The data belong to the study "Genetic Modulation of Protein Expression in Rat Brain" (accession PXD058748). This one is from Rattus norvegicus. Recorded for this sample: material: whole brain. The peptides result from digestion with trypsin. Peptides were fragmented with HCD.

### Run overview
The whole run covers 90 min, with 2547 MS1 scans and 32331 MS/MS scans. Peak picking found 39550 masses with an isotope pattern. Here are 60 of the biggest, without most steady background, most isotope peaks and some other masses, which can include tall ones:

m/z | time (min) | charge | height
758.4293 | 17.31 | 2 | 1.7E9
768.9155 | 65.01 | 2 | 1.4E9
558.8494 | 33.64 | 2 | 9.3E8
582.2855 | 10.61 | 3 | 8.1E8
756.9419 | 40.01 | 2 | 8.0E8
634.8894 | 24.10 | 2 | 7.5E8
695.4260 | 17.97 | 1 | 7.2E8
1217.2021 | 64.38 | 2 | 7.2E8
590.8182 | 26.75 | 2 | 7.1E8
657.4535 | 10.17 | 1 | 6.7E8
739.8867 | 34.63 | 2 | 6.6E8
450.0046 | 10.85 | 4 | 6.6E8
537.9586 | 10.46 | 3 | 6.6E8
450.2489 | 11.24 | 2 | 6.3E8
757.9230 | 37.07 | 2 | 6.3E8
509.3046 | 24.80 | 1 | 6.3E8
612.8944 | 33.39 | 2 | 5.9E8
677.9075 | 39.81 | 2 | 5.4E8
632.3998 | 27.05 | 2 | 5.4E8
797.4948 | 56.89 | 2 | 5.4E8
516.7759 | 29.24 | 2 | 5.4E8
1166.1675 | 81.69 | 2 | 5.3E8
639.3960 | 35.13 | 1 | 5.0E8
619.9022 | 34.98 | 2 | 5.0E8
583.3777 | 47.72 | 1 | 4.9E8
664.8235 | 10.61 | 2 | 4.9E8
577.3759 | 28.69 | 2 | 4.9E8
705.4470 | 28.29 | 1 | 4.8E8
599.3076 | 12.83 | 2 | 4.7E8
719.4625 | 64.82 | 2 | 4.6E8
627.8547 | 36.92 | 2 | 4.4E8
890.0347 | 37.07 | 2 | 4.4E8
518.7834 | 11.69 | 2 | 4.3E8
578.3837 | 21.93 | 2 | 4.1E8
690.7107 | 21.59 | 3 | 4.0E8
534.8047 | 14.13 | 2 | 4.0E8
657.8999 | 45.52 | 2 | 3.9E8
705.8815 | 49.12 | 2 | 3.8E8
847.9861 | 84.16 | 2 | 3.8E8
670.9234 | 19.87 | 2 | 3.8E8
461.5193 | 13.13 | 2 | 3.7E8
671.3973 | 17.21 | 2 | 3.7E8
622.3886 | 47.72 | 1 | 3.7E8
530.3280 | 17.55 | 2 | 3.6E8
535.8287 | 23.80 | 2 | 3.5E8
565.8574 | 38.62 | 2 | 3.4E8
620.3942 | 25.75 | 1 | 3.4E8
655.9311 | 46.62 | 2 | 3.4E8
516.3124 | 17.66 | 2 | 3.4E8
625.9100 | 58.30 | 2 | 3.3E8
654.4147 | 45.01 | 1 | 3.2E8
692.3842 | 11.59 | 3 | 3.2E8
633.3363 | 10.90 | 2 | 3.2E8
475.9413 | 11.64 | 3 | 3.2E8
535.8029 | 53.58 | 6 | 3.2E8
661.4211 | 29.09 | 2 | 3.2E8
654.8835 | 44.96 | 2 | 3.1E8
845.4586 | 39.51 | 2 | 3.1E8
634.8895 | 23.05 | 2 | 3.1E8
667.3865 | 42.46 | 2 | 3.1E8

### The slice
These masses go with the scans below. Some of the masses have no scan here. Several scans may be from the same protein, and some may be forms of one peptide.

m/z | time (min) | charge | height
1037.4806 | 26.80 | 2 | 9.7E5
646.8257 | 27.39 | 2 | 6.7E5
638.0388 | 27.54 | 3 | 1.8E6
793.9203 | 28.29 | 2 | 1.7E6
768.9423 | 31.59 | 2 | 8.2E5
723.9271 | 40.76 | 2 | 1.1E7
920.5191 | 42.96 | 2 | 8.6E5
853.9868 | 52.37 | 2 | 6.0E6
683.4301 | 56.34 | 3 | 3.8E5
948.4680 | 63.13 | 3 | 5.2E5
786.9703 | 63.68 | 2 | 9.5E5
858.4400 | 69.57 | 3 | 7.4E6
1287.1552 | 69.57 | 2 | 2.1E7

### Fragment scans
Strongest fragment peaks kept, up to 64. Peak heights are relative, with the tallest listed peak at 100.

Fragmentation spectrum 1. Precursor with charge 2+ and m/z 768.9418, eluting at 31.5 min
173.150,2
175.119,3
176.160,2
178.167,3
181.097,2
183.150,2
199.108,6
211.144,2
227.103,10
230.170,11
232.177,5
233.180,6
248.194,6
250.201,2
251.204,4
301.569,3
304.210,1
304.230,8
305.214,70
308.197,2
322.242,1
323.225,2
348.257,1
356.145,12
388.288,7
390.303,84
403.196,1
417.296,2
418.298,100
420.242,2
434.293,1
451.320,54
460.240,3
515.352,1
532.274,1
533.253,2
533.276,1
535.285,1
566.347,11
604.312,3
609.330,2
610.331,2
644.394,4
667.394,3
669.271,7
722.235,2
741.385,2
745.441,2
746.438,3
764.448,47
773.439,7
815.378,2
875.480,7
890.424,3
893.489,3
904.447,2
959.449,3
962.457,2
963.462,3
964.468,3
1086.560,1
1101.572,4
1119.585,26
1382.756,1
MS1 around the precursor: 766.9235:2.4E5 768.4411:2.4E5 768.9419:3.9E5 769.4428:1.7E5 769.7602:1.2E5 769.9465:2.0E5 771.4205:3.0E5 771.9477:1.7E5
What each peak is: PT-H2O internal (181.097), PT internal (199.108), PE internal (227.103), cleaved tag (305.214), PEE internal (356.145), a1 (390.303), b1 (418.298), y1-NH3 (434.293), y1 (451.320), b2 (515.352), y2 (566.347), b3 (644.394), y3 (667.394), PEEPTD internal (669.271), a4 (745.441), y4-H2O (746.438), y4 (764.448), b4 (773.439), y5-H2O (875.480), y5 (893.489), b7 (1086.560), y7-H2O (1101.572), y7 (1119.585)
Suggested sequence: (tmtpro)-IPEEPTDK(tmtpro) (prob. 0.99)
Protein: Muscular LMNA-interacting protein (Mlip, A0A096MK47)

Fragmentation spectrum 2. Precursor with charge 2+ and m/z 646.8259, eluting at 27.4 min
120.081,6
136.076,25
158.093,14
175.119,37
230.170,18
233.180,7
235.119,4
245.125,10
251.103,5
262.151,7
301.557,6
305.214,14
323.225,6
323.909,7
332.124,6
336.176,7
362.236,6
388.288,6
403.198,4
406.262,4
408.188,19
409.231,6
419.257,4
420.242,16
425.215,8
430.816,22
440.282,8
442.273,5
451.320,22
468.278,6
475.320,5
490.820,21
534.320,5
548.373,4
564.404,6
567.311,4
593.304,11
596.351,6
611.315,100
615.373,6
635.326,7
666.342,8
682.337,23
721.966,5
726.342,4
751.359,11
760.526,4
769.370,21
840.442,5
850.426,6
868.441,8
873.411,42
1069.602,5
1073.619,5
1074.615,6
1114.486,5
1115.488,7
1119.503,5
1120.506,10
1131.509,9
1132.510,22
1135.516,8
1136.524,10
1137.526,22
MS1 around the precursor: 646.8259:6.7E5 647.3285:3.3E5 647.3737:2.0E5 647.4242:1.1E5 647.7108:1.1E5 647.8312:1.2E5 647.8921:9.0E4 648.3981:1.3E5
What each peak is: F immonium (120.081), Y immonium (136.076), y1-NH3 (158.093), y1 (175.119), y2-NH3 (245.125), YS internal (251.103), y2 (262.151), cleaved tag (305.214), y3-NH3 (408.188), b1 (420.242), y3 (425.215), b2 (567.311), y5-H2O (593.304), y5 (611.315), b3 (682.337), y6 (726.342), b4-H2O (751.359), b4 (769.370), a5 (840.442), b5-H2O (850.426), b5 (868.441), y7 (873.411)
Suggested sequence: (tmtpro)-DFDSVYSR (prob. 0.99)
Protein: Small G protein signaling modulator 3 (Sgsm3, Q6P6R7)

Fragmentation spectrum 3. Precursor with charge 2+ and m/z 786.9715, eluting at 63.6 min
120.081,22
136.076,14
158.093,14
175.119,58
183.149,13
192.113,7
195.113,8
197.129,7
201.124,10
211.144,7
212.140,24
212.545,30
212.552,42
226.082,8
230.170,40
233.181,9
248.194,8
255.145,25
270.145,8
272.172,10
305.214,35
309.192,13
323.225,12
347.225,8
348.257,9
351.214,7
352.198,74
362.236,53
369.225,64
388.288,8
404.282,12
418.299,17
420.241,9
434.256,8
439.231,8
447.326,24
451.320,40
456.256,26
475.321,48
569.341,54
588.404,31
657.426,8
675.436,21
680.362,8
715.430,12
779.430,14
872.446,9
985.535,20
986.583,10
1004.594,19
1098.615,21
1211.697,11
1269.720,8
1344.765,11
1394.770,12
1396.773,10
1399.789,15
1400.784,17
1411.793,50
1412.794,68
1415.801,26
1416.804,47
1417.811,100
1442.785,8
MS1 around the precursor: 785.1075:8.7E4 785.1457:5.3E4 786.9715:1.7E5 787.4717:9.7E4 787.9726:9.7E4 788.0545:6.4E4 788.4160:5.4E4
What each peak is: y1-NH3 (158.093), y1 (175.119), PP internal (195.113), IS internal (201.124), y2-NH3 (255.145), y2 (272.172), cleaved tag (305.214), y3-H2O (351.214), y3-NH3 (352.198), b1 (362.236), y3 (369.225), y4-NH3 (439.231), a2 (447.326), y4 (456.256), b2 (475.321), y5 (569.341), b3 (588.404), b4-H2O (657.426), b4 (675.436), y9 (985.535), b7-H2O (986.583), b7 (1004.594), y10 (1098.615), y11 (1211.697)
Suggested sequence: (tmtpro)-GIISLSEISPPR (prob. 0.99)
Protein: SLIT and NTRK-like family, member 5 (Slitrk5, M0R9U3)

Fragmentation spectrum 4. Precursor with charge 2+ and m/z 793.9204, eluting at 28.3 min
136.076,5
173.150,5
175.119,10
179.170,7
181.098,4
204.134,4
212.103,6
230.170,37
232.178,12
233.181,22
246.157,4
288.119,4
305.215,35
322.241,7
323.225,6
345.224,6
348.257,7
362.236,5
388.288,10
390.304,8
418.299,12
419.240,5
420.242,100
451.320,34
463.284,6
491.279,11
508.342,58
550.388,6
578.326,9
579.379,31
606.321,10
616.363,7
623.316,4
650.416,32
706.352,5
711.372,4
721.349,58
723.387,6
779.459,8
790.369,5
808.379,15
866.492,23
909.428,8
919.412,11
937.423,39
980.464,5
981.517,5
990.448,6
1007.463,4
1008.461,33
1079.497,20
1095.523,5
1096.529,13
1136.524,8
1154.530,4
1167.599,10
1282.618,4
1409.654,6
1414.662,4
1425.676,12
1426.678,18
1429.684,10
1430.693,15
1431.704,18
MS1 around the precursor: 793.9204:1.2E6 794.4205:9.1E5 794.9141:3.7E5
What each peak is: SEA internal (288.119), cleaved tag (305.215), b1 (420.242), y1 (451.320), y2 (508.342), a2 (578.326), y3 (579.379), b2 (606.321), y4 (650.416), b3 (721.349), y5 (779.459), b4-H2O (790.369), b4 (808.379), y6 (866.492), a5 (909.428), b5-H2O (919.412), b5 (937.423), a6 (980.464), y7 (981.517), b6-H2O (990.448), b6 (1008.461), b7 (1079.497), b8 (1136.524), y8 (1167.599)
Suggested sequence: (tmtpro)-DWDSEAAGK(tmtpro) (prob. 0.99)
Protein: Cordon-bleu WH2 repeat protein-like 1 (Cobll1, A0ABK0LX00)

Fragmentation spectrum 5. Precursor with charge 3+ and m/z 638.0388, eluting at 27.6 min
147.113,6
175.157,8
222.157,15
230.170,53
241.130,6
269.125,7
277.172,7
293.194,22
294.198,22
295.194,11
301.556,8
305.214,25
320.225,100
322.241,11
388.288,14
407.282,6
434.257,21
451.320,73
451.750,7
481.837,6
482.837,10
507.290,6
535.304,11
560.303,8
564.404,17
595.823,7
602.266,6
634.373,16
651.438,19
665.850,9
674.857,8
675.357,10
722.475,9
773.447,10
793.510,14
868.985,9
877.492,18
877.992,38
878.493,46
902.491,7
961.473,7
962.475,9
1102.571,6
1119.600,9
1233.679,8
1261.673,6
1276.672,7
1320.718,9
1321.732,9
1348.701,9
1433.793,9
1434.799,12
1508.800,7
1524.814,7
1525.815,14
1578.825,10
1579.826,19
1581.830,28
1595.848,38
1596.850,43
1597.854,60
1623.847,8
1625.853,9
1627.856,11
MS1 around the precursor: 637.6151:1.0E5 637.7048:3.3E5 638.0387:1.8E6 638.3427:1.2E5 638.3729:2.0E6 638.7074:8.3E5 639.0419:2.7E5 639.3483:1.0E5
What each peak is: cleaved tag (305.214), b1 (434.257), y1 (451.320), b5-NH3++ (451.750), b2 (535.304), b7++ (560.303), y2 (564.404), b8++ (595.823), b3 (634.373), y3 (651.438), b10-H2O++ (665.850), b10++ (674.857), b10++ iso1 (675.357), y4 (722.475), b4-NH3 (773.447), y5 (793.510), b5-NH3 (902.491), b7-NH3 (1102.571), b7 (1119.600), a9 (1233.679), b9 (1261.673), a10 (1320.718), a10 iso1 (1321.732), b10 (1348.701)
Suggested sequence: (tmtpro)-ETVREAEAASIK(tmtpro) (prob. 0.99)
Protein: Vinculin (Vcl, P85972)

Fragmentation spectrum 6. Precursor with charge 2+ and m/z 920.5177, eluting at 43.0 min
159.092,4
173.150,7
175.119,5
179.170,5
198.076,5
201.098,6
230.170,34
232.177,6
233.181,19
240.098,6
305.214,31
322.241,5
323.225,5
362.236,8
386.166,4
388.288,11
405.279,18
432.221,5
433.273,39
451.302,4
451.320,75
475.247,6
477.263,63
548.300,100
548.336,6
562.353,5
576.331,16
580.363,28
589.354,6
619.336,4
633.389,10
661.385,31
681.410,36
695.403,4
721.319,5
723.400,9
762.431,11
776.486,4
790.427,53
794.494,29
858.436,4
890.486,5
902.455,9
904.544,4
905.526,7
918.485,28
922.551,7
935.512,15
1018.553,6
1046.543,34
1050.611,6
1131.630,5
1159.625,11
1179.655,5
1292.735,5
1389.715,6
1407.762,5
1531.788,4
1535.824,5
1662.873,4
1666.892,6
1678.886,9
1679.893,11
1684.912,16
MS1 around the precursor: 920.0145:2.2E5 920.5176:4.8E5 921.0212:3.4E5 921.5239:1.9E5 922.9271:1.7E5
What each peak is: cleaved tag (305.214), EQQ internal (386.166), a1 (405.279), b1 (433.273), y1 (451.320), b2 (548.300), y2-H2O (562.353), y2 (580.363), a3 (633.389), b3 (661.385), y3 (681.410), a4 (762.431), y4-H2O (776.486), b4 (790.427), y4 (794.494), a5 (890.486), y5-H2O (904.544), y5-NH3 (905.526), b5 (918.485), y5 (922.551), a6 (1018.553), b6 (1046.543), y6 (1050.611), a7 (1131.630), b7 (1159.625), y7 (1179.655), y8 (1292.735), b9 (1389.715), y9 (1407.762)
Suggested sequence: (tmtpro)-QDLEQQLTEK(tmtpro) (prob. 0.99)
Protein: Golgin subfamily A member 1 (Golga1, A6JEW1)

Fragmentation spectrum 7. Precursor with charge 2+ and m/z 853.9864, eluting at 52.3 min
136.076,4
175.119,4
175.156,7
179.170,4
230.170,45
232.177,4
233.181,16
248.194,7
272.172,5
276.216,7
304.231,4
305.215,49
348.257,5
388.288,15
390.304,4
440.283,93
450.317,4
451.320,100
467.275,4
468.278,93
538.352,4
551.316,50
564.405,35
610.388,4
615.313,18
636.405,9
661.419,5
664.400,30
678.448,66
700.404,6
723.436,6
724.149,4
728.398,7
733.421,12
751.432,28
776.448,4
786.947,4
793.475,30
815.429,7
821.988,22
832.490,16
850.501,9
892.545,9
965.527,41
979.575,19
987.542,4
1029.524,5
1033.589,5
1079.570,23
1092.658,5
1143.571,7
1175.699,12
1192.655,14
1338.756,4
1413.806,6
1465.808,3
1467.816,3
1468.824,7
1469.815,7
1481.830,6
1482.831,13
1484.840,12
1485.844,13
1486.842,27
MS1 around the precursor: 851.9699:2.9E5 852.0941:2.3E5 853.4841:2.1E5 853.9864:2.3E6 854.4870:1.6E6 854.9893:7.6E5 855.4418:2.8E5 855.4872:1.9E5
What each peak is: Y immonium (136.076), cleaved tag (305.215), a1 (440.283), y1 (451.320), b1 (468.278), b2-CH4SO (551.316), y2 (564.405), b2 (615.313), y3-NH3 (661.419), b3-CH4SO (664.400), y3 (678.448), a3 (700.404), b3 (728.398), b4-CH4SO (751.432), y4-NH3 (776.448), y4 (793.475), b4 (815.429), precursor-CH4SO++ (821.988), b5-CH4SO (850.501), y5 (892.545), b6-CH4SO (965.527), y6 (979.575), b6 (1029.524), b7-CH4SO (1079.570), y7 (1092.658), b7 (1143.571), y8-CH4SO (1175.699), b8-CH4SO (1192.655)
Suggested sequence: (tmtpro)-YM(ox)LSVDNLK(tmtpro) (prob. 0.99)
Protein: Dynamin-1 (Dnm1, P21575)

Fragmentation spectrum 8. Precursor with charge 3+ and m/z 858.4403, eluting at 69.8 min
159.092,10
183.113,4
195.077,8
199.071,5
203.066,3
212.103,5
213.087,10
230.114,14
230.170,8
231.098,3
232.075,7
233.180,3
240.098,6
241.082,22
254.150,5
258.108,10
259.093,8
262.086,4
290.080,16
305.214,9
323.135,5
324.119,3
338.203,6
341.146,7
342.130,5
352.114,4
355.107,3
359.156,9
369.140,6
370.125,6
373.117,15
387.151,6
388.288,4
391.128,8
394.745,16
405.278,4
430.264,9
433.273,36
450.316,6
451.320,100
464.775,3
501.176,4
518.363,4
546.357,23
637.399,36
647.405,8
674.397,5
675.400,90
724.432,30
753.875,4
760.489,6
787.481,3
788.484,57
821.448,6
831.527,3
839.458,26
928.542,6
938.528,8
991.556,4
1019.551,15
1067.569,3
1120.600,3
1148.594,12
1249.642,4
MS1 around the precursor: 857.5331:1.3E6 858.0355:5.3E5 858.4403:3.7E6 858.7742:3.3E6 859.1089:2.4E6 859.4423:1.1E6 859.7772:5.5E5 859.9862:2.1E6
What each peak is: W immonium (159.092), DS internal (203.066), TQ-H2O internal (212.103), ET-H2O internal (213.087), TQ internal (230.114), ET internal (231.098), AC(cam) internal (232.075), QE-H2O internal (240.098), EE-H2O internal (241.082), QE internal (258.108), EE internal (259.093), C(cam)E-CO internal (262.086), C(cam)E internal (290.080), cleaved tag (305.214), ETQ-H2O internal (341.146), ETQ internal (359.156), QEE-H2O internal (369.140), C(cam)ET-H2O internal (373.117), QEE internal (387.151), C(cam)ET internal (391.128), a1 (405.278), b1 (433.273), y1 (451.320), a2 (518.363), b2 (546.357), y2 (637.399), a3 (647.405), b3 (675.400), y3 (724.432), a4 (760.489), b4 (788.484), y4-H2O (821.448), y4 (839.458), y5 (938.528), a6 (991.556), b6 (1019.551), y6 (1067.569), a7 (1120.600), b7 (1148.594), b8 (1249.642)
Suggested sequence: (tmtpro)-QLELAC(cam)ETQEEVDSWK(tmtpro) (prob. 0.99)
Protein: Dynamin-1 (Dnm1, P21575)

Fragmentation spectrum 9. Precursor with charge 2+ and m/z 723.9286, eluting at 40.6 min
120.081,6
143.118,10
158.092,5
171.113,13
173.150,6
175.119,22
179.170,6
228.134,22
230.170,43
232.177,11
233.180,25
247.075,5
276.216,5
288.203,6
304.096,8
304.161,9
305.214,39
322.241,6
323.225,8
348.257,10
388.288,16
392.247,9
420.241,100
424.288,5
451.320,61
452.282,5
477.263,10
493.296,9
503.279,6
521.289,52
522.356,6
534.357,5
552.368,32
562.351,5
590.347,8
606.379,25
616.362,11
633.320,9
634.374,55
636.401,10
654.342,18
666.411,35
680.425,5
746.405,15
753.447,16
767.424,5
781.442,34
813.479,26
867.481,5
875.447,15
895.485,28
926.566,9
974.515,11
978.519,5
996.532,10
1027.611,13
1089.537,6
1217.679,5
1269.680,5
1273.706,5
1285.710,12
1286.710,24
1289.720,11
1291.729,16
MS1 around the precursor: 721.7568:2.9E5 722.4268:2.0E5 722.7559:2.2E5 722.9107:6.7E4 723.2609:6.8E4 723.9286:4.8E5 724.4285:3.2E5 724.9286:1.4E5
What each peak is: F immonium (120.081), cleaved tag (305.214), a1 (392.247), b1 (420.241), y1 (451.320), y2-H2O (534.357), y2 (552.368), b3 (654.342), y3 (680.425), b4 (767.424), b5 (895.485), b6-H2O (978.519), b6 (996.532), y6 (1027.611)
Suggested sequence: (tmtpro)-DSFIQTK(tmtpro) (prob. 0.75)
Protein: protein-tyrosine-phosphatase (Ptprb, A0A0G2K2W0), if the peptide is right

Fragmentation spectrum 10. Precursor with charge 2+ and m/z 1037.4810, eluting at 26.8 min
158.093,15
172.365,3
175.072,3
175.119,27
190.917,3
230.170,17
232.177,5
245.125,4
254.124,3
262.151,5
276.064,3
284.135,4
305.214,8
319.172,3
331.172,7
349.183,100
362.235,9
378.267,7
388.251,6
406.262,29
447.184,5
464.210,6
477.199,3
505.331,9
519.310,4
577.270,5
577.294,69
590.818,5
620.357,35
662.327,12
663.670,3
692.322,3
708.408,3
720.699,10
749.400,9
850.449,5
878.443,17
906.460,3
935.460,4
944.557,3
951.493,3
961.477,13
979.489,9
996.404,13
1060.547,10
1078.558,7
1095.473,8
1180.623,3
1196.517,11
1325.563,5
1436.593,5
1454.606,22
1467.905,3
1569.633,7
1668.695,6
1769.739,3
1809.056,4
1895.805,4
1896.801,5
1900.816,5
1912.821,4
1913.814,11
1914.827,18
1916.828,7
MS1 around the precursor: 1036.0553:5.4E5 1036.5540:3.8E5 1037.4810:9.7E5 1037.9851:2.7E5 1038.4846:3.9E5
What each peak is: y1-NH3 (158.093), SS internal (175.072), y1 (175.119), y2-NH3 (245.125), y2 (262.151), C(cam)D internal (276.064), cleaved tag (305.214), y3-H2O (331.172), y3 (349.183), a1 (378.267), b1 (406.262), y4-NH3 (447.184), y4 (464.210), b2 (505.331), y5 (577.294), b3 (620.357), y6 (692.322), b4 (749.400), a5 (850.449), b5 (878.443), a6 (951.493), b6-H2O (961.477), b6 (979.489), y9 (996.404), b7-H2O (1060.547), b7 (1078.558), y10 (1095.473), y11 (1196.517), y12 (1325.563), y13-H2O (1436.593), y13 (1454.606), y14 (1569.633), y15 (1668.695)
Suggested sequence: (tmtpro)-TVDEETVGSC(cam)DLDSSR (prob. 0.99)
Protein: DnaJ homolog subfamily C member 16 (Dnajc16, Q5FVM7)

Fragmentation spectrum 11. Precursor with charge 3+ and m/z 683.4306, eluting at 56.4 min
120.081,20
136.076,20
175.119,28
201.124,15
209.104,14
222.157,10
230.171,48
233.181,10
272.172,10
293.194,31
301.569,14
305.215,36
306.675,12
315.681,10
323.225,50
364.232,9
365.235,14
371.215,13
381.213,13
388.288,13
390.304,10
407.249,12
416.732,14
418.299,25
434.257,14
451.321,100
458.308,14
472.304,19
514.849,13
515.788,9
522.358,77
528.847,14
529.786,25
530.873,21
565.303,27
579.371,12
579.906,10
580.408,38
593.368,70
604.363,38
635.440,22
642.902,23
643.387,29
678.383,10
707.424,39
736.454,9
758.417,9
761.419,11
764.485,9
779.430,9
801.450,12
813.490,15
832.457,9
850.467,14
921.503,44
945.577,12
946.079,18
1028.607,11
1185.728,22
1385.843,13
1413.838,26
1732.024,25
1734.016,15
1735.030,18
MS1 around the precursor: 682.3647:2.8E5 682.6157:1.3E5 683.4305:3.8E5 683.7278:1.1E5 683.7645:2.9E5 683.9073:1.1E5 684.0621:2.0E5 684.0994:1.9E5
What each peak is: cleaved tag (305.215), a1 (390.304), b4-NH3++ (407.249), b1 (418.299), y1 (451.321), b5++ (472.304), y2 (522.358), b6++ (528.847), b7++ (593.368), y3 (635.440), b8++ (642.902), b9++ (707.424), y4 (764.485), b4-NH3 (813.490), b7 (1185.728), a9 (1385.843), b9 (1413.838)
Suggested sequence: (tmtpro)-LRQQLIEVEIAK(tmtpro) (prob. 0.99)
Protein: MTCL family member 3 (Mtcl3, A0ABK0L8H3)

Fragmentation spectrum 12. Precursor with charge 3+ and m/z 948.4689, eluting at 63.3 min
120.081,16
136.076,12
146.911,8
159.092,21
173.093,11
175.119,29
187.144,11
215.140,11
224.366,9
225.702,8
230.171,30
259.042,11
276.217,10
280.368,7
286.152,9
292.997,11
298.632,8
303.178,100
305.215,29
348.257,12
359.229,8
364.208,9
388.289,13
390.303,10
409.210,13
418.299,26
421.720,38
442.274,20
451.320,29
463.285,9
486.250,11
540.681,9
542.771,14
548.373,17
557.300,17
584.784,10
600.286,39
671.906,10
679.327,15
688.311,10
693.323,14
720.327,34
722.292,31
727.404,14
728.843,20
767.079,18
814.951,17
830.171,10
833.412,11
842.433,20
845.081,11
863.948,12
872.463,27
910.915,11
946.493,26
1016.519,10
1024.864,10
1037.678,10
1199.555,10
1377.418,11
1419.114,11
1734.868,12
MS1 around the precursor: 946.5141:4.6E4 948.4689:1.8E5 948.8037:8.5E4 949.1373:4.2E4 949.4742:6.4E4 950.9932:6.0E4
What each peak is: W immonium (159.092), y1 (175.119), y2-NH3 (286.152), y2 (303.178), cleaved tag (305.215), b4++ (364.208), b5++ (421.720), b1 (442.274), b7++ (542.771), b2 (557.300), b8++ (600.286), b9++ (693.323), y7 (720.327), b4 (727.404), b10++ (728.843), y8 (833.412), b5 (842.433), y9 (946.493), b8 (1199.555)
Suggested sequence: (tmtpro)-HDGLDQNDWAIDNVLISGSADQR (prob. 0.99)
Protein: Reelin (Reln, P58751)

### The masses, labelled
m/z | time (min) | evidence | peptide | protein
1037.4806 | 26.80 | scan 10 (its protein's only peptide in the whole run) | (tmtpro)-TVDEETVGSC(cam)DLDSSR | Dnajc16 (rests on one peptide)
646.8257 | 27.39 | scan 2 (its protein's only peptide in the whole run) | (tmtpro)-DFDSVYSR | Sgsm3 (rests on one peptide)
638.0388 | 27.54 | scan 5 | (tmtpro)-ETVREAEAASIK(tmtpro) | Vcl
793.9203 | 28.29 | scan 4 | (tmtpro)-DWDSEAAGK(tmtpro) | Cobll1
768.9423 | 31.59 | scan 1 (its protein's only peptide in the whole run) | (tmtpro)-IPEEPTDK(tmtpro) | Mlip (rests on one peptide)
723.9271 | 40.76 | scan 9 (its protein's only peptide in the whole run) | (tmtpro)-DSFIQTK(tmtpro) (uncertain) | Ptprb, if the peptide is right (rests on one peptide)
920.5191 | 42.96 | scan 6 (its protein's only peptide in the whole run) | (tmtpro)-QDLEQQLTEK(tmtpro) | Golga1 (rests on one peptide)
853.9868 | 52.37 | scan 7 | (tmtpro)-YM(ox)LSVDNLK(tmtpro) | Dnm1
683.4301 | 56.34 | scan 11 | (tmtpro)-LRQQLIEVEIAK(tmtpro) | Mtcl3
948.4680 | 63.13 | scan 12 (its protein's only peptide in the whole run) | (tmtpro)-HDGLDQNDWAIDNVLISGSADQR | Reln (rests on one peptide)
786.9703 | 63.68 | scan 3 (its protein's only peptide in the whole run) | (tmtpro)-GIISLSEISPPR | Slitrk5 (rests on one peptide)
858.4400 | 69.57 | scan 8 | (tmtpro)-QLELAC(cam)ETQEEVDSWK(tmtpro) | Dnm1
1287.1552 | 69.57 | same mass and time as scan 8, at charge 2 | (tmtpro)-QLELAC(cam)ETQEEVDSWK(tmtpro) | Dnm1

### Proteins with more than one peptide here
- Scans 7 and 8: 2 peptides of Dynamin-1 (Dnm1, P21575). These scans cover residues 563-571 and 602-617 of its 864 residues.